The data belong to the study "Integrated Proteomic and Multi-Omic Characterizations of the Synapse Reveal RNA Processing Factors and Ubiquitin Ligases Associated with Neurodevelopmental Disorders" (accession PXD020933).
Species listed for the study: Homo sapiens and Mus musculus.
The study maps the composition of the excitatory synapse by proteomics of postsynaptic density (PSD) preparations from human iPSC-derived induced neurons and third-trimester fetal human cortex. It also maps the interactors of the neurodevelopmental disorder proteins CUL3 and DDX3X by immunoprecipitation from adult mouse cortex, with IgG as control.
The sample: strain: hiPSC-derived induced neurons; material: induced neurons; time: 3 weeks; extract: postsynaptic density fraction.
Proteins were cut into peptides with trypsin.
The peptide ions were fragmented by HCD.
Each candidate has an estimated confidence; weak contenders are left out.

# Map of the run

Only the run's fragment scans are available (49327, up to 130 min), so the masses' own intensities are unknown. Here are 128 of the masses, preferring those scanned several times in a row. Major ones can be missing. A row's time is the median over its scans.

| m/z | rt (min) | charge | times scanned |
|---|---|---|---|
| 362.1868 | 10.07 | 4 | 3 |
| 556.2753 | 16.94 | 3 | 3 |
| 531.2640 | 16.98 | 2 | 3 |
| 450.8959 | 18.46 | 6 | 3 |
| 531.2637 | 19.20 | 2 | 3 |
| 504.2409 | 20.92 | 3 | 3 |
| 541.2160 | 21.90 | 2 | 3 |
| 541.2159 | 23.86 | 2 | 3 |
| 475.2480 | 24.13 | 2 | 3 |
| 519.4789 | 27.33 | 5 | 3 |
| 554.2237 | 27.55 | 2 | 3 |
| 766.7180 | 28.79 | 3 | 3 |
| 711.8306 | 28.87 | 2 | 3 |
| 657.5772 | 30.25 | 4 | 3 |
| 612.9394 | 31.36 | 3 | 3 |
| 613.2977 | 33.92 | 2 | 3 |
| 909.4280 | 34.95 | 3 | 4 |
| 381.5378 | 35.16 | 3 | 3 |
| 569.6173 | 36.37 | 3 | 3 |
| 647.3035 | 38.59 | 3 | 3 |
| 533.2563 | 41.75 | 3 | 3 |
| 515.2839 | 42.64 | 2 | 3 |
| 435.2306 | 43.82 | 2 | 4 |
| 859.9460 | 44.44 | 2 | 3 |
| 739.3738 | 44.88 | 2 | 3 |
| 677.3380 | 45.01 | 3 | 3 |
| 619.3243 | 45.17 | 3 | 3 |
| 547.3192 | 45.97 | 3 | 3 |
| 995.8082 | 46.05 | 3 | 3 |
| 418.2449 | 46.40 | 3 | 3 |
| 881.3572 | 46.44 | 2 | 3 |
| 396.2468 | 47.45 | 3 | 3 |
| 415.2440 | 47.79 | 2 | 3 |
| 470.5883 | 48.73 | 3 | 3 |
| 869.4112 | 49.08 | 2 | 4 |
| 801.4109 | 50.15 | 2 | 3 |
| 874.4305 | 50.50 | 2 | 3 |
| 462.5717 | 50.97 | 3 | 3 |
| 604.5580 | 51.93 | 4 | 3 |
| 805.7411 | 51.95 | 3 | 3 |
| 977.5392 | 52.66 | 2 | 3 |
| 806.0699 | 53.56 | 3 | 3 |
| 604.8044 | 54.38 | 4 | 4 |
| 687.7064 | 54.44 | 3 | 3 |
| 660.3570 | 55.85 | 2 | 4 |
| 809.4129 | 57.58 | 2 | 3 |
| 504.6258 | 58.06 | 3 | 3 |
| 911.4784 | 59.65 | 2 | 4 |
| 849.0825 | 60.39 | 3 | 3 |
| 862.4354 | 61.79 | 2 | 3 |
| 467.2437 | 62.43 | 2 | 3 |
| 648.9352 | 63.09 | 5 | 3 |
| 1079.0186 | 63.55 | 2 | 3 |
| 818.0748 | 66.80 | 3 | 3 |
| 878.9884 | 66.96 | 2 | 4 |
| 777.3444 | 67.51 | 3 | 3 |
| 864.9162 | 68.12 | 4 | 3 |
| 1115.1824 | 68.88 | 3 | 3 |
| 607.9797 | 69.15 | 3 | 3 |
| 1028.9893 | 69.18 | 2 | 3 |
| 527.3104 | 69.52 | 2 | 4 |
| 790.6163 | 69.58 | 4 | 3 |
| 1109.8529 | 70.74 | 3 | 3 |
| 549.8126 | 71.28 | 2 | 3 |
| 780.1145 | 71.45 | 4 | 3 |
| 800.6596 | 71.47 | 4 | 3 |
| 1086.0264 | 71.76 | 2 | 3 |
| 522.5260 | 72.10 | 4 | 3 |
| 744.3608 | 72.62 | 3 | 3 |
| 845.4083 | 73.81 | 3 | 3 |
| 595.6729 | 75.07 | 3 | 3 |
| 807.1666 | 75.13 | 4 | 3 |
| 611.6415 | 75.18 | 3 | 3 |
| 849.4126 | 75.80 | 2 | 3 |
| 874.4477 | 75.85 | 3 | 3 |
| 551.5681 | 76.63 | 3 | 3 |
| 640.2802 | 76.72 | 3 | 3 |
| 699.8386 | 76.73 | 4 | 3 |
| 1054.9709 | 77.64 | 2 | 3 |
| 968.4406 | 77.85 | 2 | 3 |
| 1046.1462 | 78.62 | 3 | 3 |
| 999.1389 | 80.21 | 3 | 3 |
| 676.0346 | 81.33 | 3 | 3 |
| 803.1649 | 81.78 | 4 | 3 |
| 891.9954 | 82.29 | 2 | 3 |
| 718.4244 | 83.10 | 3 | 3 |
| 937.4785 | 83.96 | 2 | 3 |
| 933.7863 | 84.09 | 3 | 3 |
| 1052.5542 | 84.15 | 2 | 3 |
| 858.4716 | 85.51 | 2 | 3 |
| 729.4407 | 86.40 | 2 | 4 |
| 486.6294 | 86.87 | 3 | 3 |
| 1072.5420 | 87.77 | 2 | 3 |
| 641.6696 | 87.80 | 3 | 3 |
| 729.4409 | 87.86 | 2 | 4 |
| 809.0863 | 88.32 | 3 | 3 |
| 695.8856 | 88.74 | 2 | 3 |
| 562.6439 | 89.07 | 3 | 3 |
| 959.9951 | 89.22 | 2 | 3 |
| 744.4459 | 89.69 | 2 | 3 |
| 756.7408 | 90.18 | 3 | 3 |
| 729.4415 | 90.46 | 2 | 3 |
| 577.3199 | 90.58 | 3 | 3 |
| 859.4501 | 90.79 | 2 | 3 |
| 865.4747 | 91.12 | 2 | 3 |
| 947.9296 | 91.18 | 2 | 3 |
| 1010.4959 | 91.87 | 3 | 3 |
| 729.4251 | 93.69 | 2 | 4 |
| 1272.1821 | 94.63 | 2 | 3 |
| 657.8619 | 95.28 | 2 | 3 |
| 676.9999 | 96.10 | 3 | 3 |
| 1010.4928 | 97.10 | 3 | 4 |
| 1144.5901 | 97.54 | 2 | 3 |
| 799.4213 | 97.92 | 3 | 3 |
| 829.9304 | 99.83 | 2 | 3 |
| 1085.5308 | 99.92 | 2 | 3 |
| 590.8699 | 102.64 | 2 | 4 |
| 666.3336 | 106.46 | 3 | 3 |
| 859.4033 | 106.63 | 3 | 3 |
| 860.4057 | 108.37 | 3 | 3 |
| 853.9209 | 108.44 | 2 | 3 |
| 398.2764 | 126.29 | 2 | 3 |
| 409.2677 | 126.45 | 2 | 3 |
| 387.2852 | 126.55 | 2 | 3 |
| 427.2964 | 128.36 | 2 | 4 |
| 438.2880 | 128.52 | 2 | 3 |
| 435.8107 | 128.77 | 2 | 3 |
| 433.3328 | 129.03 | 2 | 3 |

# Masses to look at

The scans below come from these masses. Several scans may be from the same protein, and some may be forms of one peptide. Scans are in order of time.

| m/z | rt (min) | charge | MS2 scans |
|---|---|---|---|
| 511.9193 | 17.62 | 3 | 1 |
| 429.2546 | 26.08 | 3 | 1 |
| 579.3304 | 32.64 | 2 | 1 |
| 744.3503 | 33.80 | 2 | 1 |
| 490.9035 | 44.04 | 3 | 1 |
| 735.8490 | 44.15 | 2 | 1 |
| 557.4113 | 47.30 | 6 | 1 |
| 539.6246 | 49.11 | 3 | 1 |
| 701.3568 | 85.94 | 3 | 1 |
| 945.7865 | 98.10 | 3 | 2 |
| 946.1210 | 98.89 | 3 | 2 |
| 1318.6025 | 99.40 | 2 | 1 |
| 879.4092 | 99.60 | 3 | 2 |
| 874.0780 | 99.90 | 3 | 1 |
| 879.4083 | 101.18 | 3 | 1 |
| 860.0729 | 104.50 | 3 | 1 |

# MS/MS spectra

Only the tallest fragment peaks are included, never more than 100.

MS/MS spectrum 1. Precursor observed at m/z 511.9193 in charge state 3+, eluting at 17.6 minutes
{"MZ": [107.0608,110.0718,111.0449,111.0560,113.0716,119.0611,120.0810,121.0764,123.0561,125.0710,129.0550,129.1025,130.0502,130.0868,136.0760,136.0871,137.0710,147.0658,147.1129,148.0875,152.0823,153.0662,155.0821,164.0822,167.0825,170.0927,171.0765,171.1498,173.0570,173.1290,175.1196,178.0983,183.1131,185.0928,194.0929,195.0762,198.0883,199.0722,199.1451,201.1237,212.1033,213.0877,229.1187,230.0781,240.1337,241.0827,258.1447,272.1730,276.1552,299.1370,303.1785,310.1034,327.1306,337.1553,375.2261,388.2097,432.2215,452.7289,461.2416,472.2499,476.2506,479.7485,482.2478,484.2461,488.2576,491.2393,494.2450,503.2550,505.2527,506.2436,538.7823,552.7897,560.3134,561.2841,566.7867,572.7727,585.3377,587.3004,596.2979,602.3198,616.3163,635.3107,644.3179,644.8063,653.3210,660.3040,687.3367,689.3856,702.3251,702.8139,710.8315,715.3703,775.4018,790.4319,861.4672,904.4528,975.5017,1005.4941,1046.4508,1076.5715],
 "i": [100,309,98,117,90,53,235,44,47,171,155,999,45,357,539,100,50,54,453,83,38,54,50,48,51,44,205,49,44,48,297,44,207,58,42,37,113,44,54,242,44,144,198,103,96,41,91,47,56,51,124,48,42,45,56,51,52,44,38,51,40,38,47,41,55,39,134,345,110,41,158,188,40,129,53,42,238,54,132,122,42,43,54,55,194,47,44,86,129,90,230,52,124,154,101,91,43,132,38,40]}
Putative IDs:
1. LDNDTNATKADVEK: 99%
Source protein: Formin-binding protein 1-like (FNBP1L, Q5T0N5)
Identified fragments:
ion	m/z
y1-H2O	129.1025
y1-NH3	130.0868
y1	147.1129
a2	201.1237
b2	229.1187
y2-H2O	258.1447
y2	276.1552
y3	375.2261
y9-NH3²⁺	479.7485
y9²⁺	488.2576
precursor-NH3³⁺	506.2436
y10²⁺	538.7823
y5	561.2841
y11-H2O²⁺	587.3004
y11²⁺	596.2979
y12-H2O²⁺	644.3179
y12-NH3²⁺	644.8063
y12²⁺	653.3210
y6	689.3856
y13-NH3²⁺	702.3251
y13²⁺	710.8315
y7	790.4319
y8	861.4672
y9	975.5017
y10	1076.5715

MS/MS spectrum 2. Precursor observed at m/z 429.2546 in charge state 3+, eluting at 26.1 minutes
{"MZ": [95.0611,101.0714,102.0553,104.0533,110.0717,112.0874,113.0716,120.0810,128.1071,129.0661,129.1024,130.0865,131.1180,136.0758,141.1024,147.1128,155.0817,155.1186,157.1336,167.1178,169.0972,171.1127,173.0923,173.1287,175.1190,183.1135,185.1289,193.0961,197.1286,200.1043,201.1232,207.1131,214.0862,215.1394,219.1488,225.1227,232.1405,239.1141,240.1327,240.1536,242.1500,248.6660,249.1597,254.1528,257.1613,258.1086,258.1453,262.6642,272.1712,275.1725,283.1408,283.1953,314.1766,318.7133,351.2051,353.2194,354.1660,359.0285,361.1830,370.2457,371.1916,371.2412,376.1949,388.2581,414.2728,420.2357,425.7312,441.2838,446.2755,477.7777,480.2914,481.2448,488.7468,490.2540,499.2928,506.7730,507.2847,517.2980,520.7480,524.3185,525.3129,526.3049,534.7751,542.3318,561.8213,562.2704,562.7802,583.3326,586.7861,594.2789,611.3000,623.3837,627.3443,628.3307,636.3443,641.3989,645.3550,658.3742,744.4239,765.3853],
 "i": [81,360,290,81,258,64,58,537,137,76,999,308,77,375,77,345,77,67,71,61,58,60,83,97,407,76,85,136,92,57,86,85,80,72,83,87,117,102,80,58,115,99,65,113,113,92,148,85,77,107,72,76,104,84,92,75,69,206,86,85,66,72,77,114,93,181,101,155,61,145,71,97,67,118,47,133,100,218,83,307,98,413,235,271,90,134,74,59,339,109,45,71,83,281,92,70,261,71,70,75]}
Putative IDs:
1. KLQATVQELQK: 99%
Source protein: Coronin-1A (CORO1A, P31146)
Identified fragments:
ion	m/z
imm. Q	101.0714
imm. E	102.0553
y1-H2O	129.1024
y1-NH3	130.0865
y1	147.1128
y2-H2O	257.1613
y2-NH3	258.1453
b5-H2O²⁺	262.6642
y2	275.1725
y5-H2O²⁺	314.1766
b3-NH3	353.2194
b3	370.2457
internal-QEL	371.1916
y3	388.2581
b4	441.2838
y4-H2O	499.2928
y4	517.2980
b5-H2O	524.3185
b5	542.3318
b10-NH3²⁺	561.8213
b6-H2O	623.3837
y5-H2O	627.3443
y5-NH3	628.3307
b6	641.3989
y5	645.3550
y6	744.4239

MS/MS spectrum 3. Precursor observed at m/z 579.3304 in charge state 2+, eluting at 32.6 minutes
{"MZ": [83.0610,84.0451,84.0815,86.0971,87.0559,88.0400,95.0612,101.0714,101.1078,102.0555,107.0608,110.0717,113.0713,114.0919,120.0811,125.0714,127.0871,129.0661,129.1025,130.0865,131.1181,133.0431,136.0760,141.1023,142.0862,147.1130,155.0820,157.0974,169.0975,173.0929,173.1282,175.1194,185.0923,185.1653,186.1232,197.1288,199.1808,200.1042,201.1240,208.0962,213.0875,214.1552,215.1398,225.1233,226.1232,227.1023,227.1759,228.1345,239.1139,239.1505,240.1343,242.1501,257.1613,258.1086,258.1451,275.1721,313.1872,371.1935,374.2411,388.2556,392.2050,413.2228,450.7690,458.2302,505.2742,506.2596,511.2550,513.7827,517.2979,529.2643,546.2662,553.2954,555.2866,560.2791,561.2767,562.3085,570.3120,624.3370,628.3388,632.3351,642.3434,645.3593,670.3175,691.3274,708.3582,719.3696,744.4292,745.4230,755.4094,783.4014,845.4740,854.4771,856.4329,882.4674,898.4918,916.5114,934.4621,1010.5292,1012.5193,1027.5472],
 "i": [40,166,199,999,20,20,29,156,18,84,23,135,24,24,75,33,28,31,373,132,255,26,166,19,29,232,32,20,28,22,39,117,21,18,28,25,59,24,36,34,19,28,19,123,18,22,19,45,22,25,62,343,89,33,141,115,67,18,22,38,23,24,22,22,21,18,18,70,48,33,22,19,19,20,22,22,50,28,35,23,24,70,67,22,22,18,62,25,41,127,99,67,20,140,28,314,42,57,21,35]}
Relative to scan 2, the neutral mass is about 128.10 Da lighter. Recurring here: scan 2's y1, y2, y3, y4, y5 and y6. Shifted by that mass: that scan's b3 to 242.1501 (b2 here), b4 to 313.1872 (b3 here).
Putative IDs:
1. LQATVQELQK: 99%
Source protein: Coronin-1A (CORO1A, P31146)
Identified fragments:
ion	m/z
imm. E-H2O	84.0451
imm. K-NH3	84.0815
imm. L/I	86.0971
imm. Q	101.0714
imm. K	101.1078
imm. E	102.0555
y1-H2O	129.1025
y1-NH3	130.0865
y1	147.1130
internal-AT-H2O	155.0820
internal-AT	173.0929
internal-TV-CO	173.1282
internal-QA	200.1042
internal-TV	201.1240
a2	214.1552
b2-NH3	225.1233
internal-VQ	228.1345
b2	242.1501
y2-H2O	257.1613
internal-QE	258.1086
y2-NH3	258.1451
y2	275.1721
b3	313.1872
internal-QEL	371.1935
y3	388.2556
y9-H2O²⁺	513.7827
y4	517.2979
b6-NH3	624.3370
y5	645.3593
y6	744.4292
y7	845.4740
y8-H2O	898.4918
y8	916.5114
y9-NH3	1027.5472

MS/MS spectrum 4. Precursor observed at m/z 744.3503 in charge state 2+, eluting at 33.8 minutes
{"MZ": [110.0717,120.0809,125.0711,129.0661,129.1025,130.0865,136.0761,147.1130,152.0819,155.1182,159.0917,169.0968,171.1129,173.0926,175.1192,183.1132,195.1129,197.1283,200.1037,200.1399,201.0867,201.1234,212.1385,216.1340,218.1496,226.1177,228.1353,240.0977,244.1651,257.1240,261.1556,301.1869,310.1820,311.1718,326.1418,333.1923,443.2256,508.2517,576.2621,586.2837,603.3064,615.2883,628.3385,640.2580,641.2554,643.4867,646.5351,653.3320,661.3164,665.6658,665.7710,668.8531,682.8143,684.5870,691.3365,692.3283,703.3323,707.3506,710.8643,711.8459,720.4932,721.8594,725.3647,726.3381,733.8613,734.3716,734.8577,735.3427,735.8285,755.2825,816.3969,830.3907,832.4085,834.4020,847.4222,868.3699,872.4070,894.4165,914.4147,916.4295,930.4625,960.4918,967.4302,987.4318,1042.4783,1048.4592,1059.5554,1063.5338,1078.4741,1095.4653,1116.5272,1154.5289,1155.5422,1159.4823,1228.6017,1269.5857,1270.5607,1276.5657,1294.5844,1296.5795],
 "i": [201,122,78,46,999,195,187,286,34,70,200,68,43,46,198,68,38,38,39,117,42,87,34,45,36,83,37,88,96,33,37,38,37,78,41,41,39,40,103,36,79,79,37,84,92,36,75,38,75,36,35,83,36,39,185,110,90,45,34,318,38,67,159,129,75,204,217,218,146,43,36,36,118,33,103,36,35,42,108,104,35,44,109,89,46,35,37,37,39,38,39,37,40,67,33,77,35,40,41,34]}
Putative IDs:
1. KAQQYLDM[Oxidation]C[Carbamidomethyl]WK with an M+1 precursor: 99%
Source protein: Formin-binding protein 1-like (FNBP1L, Q5T0N5)
Identified fragments:
ion	m/z
y1-H2O	129.1025
y1-NH3	130.0865
imm. Y	136.0761
y1	147.1130
imm. W	159.0917
b2-NH3	183.1132
b2	200.1399
b3-H2O	310.1820
b3-NH3	311.1718
y2	333.1923
y4-CH4SO	576.2621
y4	640.2580
y4 isotope	641.2554
precursor-CH4SO²⁺	711.8459
y5	755.2825
b7	847.4222
y6	868.3699
b8-CH4SO	930.4625
y7-CH4SO	967.4302
y8	1159.4823
y10-CH4SO	1294.5844

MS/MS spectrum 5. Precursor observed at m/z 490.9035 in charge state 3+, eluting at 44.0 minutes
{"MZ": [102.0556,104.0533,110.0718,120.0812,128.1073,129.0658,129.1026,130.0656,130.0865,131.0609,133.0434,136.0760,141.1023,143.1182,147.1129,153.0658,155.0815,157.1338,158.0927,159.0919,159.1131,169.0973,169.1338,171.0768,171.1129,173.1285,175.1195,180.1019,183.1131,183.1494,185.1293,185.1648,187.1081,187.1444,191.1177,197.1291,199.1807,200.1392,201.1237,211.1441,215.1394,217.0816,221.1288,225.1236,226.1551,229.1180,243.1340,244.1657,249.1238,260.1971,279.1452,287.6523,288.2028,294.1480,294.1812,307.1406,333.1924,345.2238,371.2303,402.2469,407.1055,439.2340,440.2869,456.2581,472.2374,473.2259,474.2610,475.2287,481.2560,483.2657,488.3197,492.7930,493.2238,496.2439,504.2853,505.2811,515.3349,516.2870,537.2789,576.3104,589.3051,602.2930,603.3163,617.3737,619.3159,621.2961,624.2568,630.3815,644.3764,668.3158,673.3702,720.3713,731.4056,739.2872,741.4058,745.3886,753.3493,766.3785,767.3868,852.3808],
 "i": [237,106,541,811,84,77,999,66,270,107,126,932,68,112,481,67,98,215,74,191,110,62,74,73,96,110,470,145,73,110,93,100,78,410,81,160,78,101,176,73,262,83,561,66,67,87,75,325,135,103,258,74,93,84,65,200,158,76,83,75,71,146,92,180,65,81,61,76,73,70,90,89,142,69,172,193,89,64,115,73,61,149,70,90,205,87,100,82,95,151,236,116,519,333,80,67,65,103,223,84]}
Putative IDs:
1. KAQQYLDMC[Carbamidomethyl]WK: 99%
Source protein: Formin-binding protein 1-like (FNBP1L, Q5T0N5)
Identified fragments:
ion	m/z
imm. M	104.0533
y1-H2O	129.1026
y1-NH3	130.0865
imm. C(cam)	133.0434
imm. Y	136.0760
y1	147.1129
imm. W	159.0919
b2-NH3	183.1131
b2	200.1392
y2	333.1924
internal-DMC[Carbamidomethyl]	407.1055
b4-NH3	439.2340
b4	456.2581
y3	493.2238
b5-NH3	602.2930
b5	619.3159
y4	624.2568
y5	739.2872
y6	852.3808

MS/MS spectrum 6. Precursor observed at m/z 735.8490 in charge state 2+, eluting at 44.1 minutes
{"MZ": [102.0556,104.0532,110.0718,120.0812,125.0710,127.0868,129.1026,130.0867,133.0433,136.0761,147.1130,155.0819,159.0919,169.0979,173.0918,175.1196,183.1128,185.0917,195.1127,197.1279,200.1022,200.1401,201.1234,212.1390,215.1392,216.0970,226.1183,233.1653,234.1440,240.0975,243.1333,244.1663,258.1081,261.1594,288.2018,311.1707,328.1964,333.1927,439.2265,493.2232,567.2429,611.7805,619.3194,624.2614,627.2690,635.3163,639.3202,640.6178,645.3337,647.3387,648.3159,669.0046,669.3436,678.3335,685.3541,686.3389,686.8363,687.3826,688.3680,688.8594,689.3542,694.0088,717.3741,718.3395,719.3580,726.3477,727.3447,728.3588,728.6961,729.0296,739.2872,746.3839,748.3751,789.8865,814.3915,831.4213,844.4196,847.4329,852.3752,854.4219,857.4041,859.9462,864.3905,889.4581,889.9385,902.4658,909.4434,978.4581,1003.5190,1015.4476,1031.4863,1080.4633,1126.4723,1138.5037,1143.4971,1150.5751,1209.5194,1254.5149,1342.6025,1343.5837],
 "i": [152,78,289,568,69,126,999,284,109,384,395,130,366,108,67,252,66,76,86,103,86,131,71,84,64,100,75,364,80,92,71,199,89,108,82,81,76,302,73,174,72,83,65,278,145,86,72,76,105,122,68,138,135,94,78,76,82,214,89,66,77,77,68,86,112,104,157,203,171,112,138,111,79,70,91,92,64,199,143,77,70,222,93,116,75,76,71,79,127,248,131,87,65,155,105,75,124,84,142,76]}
The same neutral mass as scan 5, at another charge and at about the same time. Recurring here: scan 5's b2, b5, y1, y2, y3, y4, y5 and y6.
Putative IDs:
1. KAQQYLDMC[Carbamidomethyl]WK: 99%
Source protein: Formin-binding protein 1-like (FNBP1L, Q5T0N5)
Identified fragments:
ion	m/z
imm. M	104.0532
y1-H2O	129.1026
y1-NH3	130.0867
imm. C(cam)	133.0433
imm. Y	136.0761
y1	147.1130
imm. W	159.0919
b2-NH3	183.1128
b2	200.1401
b3-NH3	311.1707
b3	328.1964
y2	333.1927
b4-NH3	439.2265
y3	493.2232
b5	619.3194
y4	624.2614
y9-H2O²⁺	627.2690
y5	739.2872
b7	847.4329
y6	852.3752
y7	1015.4476
y8-NH3	1126.4723
b9	1138.5037
y8	1143.4971
y9-NH3	1254.5149
y10	1342.6025

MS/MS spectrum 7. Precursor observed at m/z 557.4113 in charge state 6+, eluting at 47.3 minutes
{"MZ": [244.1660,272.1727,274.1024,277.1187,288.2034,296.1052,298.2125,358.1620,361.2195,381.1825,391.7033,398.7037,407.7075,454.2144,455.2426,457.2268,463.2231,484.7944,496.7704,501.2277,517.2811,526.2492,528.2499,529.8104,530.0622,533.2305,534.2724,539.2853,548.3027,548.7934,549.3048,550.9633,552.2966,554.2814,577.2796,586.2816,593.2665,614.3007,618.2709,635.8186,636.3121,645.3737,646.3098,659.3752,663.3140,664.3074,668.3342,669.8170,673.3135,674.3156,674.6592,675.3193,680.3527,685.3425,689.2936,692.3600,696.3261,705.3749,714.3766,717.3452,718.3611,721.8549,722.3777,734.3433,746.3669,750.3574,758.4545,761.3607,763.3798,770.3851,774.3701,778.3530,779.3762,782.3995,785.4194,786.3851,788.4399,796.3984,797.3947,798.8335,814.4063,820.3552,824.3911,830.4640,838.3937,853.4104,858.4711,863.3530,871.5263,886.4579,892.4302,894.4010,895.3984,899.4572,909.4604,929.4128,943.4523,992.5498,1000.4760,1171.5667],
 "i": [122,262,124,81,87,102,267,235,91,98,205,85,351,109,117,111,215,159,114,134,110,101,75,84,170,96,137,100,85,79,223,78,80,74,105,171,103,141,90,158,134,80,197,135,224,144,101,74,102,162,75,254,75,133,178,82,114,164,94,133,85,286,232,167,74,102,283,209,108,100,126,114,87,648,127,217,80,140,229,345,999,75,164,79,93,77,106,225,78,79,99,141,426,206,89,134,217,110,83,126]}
Putative IDs:
1. GPPQQHGHHNEFDDEFEDDDPLPAIGHC[Carbamidomethyl]K with an M+1 precursor: 90%
Source protein: Formin-binding protein 1-like (FNBP1L, Q5T0N5)
Identified fragments:
ion	m/z
y7²⁺	391.7033
y9²⁺	496.7704
y4	501.2277
y10²⁺	554.2814
y5	614.3007
y6	685.3425
y7	782.3995
b14²⁺	798.8335
b15²⁺	863.3530
y16²⁺	929.4128
y9	992.5498

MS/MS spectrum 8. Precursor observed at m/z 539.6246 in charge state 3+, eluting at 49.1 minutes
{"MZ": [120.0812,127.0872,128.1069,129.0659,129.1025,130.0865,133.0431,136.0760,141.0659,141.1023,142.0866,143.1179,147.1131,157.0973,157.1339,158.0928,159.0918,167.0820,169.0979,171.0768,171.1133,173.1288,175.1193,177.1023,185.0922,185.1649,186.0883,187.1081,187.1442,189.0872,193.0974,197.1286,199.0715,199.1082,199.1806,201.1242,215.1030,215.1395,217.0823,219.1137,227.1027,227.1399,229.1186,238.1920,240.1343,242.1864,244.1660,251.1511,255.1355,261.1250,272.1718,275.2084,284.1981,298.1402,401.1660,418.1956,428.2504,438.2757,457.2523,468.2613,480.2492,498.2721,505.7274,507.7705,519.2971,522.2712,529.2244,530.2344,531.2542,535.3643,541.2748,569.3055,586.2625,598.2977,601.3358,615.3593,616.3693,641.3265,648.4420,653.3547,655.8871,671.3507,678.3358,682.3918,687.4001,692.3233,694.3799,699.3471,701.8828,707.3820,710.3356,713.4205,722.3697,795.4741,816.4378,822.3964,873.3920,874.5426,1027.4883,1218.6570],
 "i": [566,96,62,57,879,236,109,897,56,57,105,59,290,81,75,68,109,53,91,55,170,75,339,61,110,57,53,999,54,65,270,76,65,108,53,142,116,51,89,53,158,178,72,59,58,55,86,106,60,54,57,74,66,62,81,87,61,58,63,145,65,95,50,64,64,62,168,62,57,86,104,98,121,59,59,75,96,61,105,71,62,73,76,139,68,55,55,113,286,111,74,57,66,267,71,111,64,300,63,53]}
Putative IDs:
1. DVPSSEQPELFLKK: 99%
Source protein: Serine/threonine-protein phosphatase 2A 56 kDa regulatory subunit epsilon isoform (PPP2R5E, Q16537)
Identified fragments:
ion	m/z
imm. F	120.0812
y1-H2O	129.1025
y1-NH3	130.0865
y1	147.1131
a2	187.1081
b2	215.1030
y2	275.2084
internal-PSSE	401.1660
y12³⁺	468.2613
internal-PSSEQ	529.2244
y4	535.3643
y5	648.4420
y11²⁺	653.3547
y12²⁺	701.8828
y7	874.5426

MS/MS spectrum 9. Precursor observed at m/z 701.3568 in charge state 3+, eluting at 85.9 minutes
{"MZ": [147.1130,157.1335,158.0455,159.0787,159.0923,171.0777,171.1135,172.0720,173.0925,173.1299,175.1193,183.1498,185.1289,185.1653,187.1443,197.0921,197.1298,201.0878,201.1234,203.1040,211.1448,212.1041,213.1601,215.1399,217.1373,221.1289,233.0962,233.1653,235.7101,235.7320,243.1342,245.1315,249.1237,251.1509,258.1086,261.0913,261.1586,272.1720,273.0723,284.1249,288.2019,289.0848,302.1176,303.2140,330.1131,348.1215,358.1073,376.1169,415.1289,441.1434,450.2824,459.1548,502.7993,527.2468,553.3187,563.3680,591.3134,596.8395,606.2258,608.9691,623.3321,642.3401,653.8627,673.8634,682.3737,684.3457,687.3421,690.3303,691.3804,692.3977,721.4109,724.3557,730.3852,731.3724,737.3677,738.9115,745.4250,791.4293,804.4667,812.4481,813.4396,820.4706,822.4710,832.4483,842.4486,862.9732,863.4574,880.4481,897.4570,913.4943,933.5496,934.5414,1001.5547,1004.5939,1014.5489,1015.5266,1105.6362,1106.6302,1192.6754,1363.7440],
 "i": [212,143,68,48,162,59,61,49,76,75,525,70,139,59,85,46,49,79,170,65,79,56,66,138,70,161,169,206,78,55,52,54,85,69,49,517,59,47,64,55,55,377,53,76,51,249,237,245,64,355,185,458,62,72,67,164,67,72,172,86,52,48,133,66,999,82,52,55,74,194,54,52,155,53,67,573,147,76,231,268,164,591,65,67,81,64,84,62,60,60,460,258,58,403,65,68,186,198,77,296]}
Putative IDs:
1. EWTTYPESTVGTLMSKLR with an M+3 precursor: 35%
2. another sequence or form: 65%
Source protein: Death-associated protein kinase 1 (DAPK1, P53355), if the peptide is right
Identified fragments:
ion	m/z
imm. W	159.0923
y1	175.1193
y2	288.2019
y9²⁺	502.7993
y10²⁺	553.3187
y11²⁺	596.8395
y14²⁺	791.4293
y9	1004.5939
y10	1105.6362
y10 isotope	1106.6302
y11	1192.6754

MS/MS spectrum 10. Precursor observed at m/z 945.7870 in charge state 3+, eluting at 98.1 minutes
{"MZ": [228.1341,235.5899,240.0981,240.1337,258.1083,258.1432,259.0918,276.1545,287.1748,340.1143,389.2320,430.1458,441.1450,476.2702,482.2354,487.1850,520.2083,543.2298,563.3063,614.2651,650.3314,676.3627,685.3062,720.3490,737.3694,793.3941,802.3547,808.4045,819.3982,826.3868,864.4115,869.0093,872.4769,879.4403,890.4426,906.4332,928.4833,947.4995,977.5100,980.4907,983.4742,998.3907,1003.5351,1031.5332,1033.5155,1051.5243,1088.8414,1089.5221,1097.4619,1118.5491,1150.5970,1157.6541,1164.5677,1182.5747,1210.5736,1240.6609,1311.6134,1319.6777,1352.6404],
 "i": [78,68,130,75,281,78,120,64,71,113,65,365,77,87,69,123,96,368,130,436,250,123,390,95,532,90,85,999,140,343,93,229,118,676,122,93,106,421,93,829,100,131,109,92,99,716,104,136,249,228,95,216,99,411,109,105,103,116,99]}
Putative IDs:
1. EKLC[Carbamidomethyl]YVALDFEQEMATVASSSSLEK: 90%
Source protein: POTE ankyrin domain family member F (POTEF, A5A3E0)
Identified fragments:
ion	m/z
b2-H2O	240.1337
b2	258.1432
y2	276.1545
y3	389.2320
y4	476.2702
y5	563.3063
y6	650.3314
y7-NH3	720.3490
y7	737.3694
b6	793.3941
y8	808.4045
b7	864.4115
y9-NH3	890.4426
b8	977.5100

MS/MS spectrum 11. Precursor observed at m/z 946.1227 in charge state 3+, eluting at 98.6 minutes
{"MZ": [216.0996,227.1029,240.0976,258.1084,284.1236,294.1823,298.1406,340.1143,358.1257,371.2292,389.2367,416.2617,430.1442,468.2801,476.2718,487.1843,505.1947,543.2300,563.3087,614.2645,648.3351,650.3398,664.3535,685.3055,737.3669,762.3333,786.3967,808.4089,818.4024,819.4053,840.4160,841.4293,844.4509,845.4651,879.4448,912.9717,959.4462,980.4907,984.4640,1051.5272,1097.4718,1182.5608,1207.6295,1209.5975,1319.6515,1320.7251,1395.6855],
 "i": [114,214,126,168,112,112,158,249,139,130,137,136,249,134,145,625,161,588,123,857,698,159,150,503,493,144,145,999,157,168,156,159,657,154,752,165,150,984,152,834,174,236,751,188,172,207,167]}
Putative IDs:
1. EKLC[Carbamidomethyl]YVALDFEQEMATVASSSSLEK with an M+1 precursor: 90%
Source protein: POTE ankyrin domain family member F (POTEF, A5A3E0)
Identified fragments:
ion	m/z
b3	371.2292
y3	389.2367
y4	476.2718
y5	563.3087
y6	650.3398
y7	737.3669
y8	808.4089

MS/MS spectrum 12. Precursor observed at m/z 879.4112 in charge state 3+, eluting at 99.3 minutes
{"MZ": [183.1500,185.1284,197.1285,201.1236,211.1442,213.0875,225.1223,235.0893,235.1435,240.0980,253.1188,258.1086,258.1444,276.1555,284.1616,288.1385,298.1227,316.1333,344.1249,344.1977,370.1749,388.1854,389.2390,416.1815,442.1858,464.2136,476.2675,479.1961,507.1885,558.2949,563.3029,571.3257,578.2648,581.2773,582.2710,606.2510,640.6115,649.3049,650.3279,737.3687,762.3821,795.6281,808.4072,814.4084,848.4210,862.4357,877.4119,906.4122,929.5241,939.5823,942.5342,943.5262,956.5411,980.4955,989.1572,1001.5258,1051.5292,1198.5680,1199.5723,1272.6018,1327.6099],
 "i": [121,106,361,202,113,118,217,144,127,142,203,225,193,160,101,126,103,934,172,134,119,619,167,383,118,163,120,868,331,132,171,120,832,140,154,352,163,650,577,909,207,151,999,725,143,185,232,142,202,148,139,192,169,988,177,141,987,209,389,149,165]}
Against scan 10, the neutral mass is about 199.13 Da lighter. Shared peaks include scan 10's y2, y3, y4, y5, y7 and y8.
Putative IDs:
1. [Acetyl]-LC[Carbamidomethyl]YVALDFEQEM[Oxidation]ATVASSSSLEK: 90%
Source protein: POTE ankyrin domain family member F (POTEF, A5A3E0)
Identified fragments:
ion	m/z
internal-AL	185.1284
internal-TV	201.1236
internal-EQ-H2O	240.0980
internal-EQ	258.1086
y2-H2O	258.1444
y2	276.1555
a2	288.1385
b2-H2O	298.1227
b2	316.1333
y3	389.2390
y4	476.2675
b3	479.1961
y5	563.3029
b4	578.2648
b5	649.3049
y7	737.3687
b6	762.3821
y8	808.4072
b7	877.4119

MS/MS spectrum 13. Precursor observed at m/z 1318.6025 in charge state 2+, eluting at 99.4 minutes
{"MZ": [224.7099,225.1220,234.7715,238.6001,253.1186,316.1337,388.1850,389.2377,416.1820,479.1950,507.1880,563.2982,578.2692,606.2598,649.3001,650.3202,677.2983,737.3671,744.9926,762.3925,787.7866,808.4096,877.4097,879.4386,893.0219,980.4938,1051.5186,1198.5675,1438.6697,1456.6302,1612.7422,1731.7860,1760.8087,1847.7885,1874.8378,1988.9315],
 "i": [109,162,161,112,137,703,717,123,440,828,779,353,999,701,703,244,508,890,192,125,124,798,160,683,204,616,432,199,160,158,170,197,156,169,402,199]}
Same neutral mass as scan 12, at another charge and at about the same time. The peaks in common include scan 12's b4, b5, b6, b7, y3, y5, y7 and y8.
Putative IDs:
1. [Acetyl]-LC[Carbamidomethyl]YVALDFEQEM[Oxidation]ATVASSSSLEK: 90%
Source protein: POTE ankyrin domain family member F (POTEF, A5A3E0)
Identified fragments:
ion	m/z
b2	316.1337
y3	389.2377
b3	479.1950
y5	563.2982
b4	578.2692
b5	649.3001
y7	737.3671
b6	762.3925
y8	808.4096
b7	877.4097
y15	1612.7422
y17	1874.8378

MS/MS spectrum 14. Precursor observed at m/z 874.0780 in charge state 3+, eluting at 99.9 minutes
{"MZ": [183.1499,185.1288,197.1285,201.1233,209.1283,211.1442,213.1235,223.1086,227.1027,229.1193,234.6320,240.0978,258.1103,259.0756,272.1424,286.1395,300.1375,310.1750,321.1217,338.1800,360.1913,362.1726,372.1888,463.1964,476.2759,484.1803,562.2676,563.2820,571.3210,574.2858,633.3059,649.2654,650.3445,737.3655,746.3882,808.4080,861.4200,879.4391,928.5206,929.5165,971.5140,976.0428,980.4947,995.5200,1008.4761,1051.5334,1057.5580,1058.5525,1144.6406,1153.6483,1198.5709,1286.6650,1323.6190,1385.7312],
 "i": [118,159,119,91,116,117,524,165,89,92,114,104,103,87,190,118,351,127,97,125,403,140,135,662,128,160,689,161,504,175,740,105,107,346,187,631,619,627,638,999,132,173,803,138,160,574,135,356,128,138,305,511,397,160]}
Compared with scan 13, this peptide measures about 15.98 Da lighter. The peaks in common include scan 13's y7 and y8. Moved by the same mass: that scan's b7 to 861.4200.
Putative IDs:
1. [Delta:H(2)C(2)]-LC[Carbamidomethyl]YVALDFEQEM[Oxidation]ATVASSSSLEK: 90%
Source protein: POTE ankyrin domain family member F (POTEF, A5A3E0)
Identified fragments:
ion	m/z
a2	272.1424
b2	300.1375
b3	463.1964
y4	476.2759
b4	562.2676
b5	633.3059
y6	650.3445
y7	737.3655
b6	746.3882
y8	808.4080
b7	861.4200
a8	980.4947
b8	1008.4761

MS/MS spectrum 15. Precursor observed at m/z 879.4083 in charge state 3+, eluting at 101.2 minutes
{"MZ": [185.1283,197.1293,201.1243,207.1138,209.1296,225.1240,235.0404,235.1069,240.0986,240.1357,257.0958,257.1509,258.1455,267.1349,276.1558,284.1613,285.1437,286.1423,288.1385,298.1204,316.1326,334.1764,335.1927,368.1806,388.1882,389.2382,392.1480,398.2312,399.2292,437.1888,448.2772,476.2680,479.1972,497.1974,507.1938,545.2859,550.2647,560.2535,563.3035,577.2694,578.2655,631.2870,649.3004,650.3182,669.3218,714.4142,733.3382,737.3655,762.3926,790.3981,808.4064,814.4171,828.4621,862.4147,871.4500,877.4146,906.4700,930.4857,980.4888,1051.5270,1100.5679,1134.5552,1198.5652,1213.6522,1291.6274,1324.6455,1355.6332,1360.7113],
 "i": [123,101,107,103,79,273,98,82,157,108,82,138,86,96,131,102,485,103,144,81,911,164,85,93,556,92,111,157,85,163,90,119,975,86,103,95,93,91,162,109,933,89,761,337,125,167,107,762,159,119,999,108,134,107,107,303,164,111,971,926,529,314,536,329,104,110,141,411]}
The same precursor as scan 12, but 2 min later. Shared peaks include that scan's b6, b7, y2, y3, y4, y5, y7 and y8.
Putative IDs:
1. [Acetyl]-LC[Carbamidomethyl]YVALDFEQEM[Oxidation]ATVASSSSLEK: 90%
Source protein: POTE ankyrin domain family member F (POTEF, A5A3E0)
Identified fragments:
ion	m/z
internal-AL	185.1283
internal-TV	201.1243
y2-H2O	258.1455
y2	276.1558
a2	288.1385
b2-H2O	298.1204
b2	316.1326
internal-YVA	334.1764
y3	389.2382
internal-DFE	392.1480
y4	476.2680
b3	479.1972
y5-H2O	545.2859
b4-H2O	560.2535
y5	563.3035
b4	578.2655
b5-H2O	631.2870
b5	649.3004
y13-H2O²⁺	669.3218
y14-H2O²⁺	733.3382
y7	737.3655
b6	762.3926
y8-H2O	790.3981
y8	808.4064
b7	877.4146
y13	1355.6332

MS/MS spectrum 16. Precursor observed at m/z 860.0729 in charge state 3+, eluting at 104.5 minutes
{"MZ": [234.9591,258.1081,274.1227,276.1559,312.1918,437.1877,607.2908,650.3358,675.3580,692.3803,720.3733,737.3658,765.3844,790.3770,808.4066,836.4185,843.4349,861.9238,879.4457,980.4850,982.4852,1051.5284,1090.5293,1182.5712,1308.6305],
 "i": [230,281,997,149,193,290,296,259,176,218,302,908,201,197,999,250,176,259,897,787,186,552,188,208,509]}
Compared with scan 10, the neutral mass is about 257.14 Da lighter. Recurring here: that scan's y2, y6, y7 and y8. Moved by the same mass: that scan's b8 to 720.3733 (b6 here).
Putative IDs:
1. LC[Carbamidomethyl]YVALDFEQEMATVASSSSLEK: 90%
Source protein: POTE ankyrin domain family member F (POTEF, A5A3E0)
Identified fragments:
ion	m/z
internal-EQ	258.1081
b2	274.1227
y2	276.1559
b3	437.1877
b5	607.2908
y6	650.3358
a6	692.3803
b6	720.3733
y7	737.3658
y8	808.4066

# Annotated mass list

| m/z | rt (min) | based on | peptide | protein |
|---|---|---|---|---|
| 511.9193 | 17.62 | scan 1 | LDNDTNATKADVEK | FNBP1L |
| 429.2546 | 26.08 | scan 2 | KLQATVQELQK | CORO1A |
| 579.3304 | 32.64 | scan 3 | LQATVQELQK | CORO1A |
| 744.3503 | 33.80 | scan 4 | KAQQYLDM[Oxidation]C[Carbamidomethyl]WK with an M+1 precursor | FNBP1L |
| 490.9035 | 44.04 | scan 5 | KAQQYLDMC[Carbamidomethyl]WK | FNBP1L |
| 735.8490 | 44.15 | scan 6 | KAQQYLDMC[Carbamidomethyl]WK | FNBP1L |
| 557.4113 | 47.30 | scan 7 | GPPQQHGHHNEFDDEFEDDDPLPAIGHC[Carbamidomethyl]K with an M+1 precursor | FNBP1L |
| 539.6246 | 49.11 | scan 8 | DVPSSEQPELFLKK | PPP2R5E |
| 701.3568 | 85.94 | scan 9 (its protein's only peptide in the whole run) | EWTTYPESTVGTLMSKLR with an M+3 precursor (only a guess) | DAPK1, if the peptide is right (rests on one peptide) |
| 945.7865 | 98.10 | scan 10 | EKLC[Carbamidomethyl]YVALDFEQEMATVASSSSLEK | POTEF |
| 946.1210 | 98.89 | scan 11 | EKLC[Carbamidomethyl]YVALDFEQEMATVASSSSLEK with an M+1 precursor | POTEF |
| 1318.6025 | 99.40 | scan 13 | [Acetyl]-LC[Carbamidomethyl]YVALDFEQEM[Oxidation]ATVASSSSLEK | POTEF |
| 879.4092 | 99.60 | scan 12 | [Acetyl]-LC[Carbamidomethyl]YVALDFEQEM[Oxidation]ATVASSSSLEK | POTEF |
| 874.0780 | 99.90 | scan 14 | [Delta:H(2)C(2)]-LC[Carbamidomethyl]YVALDFEQEM[Oxidation]ATVASSSSLEK | POTEF |
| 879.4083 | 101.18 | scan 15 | [Acetyl]-LC[Carbamidomethyl]YVALDFEQEM[Oxidation]ATVASSSSLEK | POTEF |
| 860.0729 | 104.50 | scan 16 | LC[Carbamidomethyl]YVALDFEQEMATVASSSSLEK | POTEF |

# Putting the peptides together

- Scans 1, 4, 5, 6 and 7: 3 peptides of Formin-binding protein 1-like (FNBP1L, Q5T0N5). These scans cover residues 121-131, 157-170 and 516-544 of its 605 residues.
- Scans 2 and 3: 2 peptides of Coronin-1A (CORO1A, P31146). These scans cover residues 439-449 of its 461 residues.
- Scans 10, 11, 12, 13, 14, 15 and 16: 2 peptides of POTE ankyrin domain family member F (POTEF, A5A3E0). These scans cover residues 914-938 of its 1075 residues.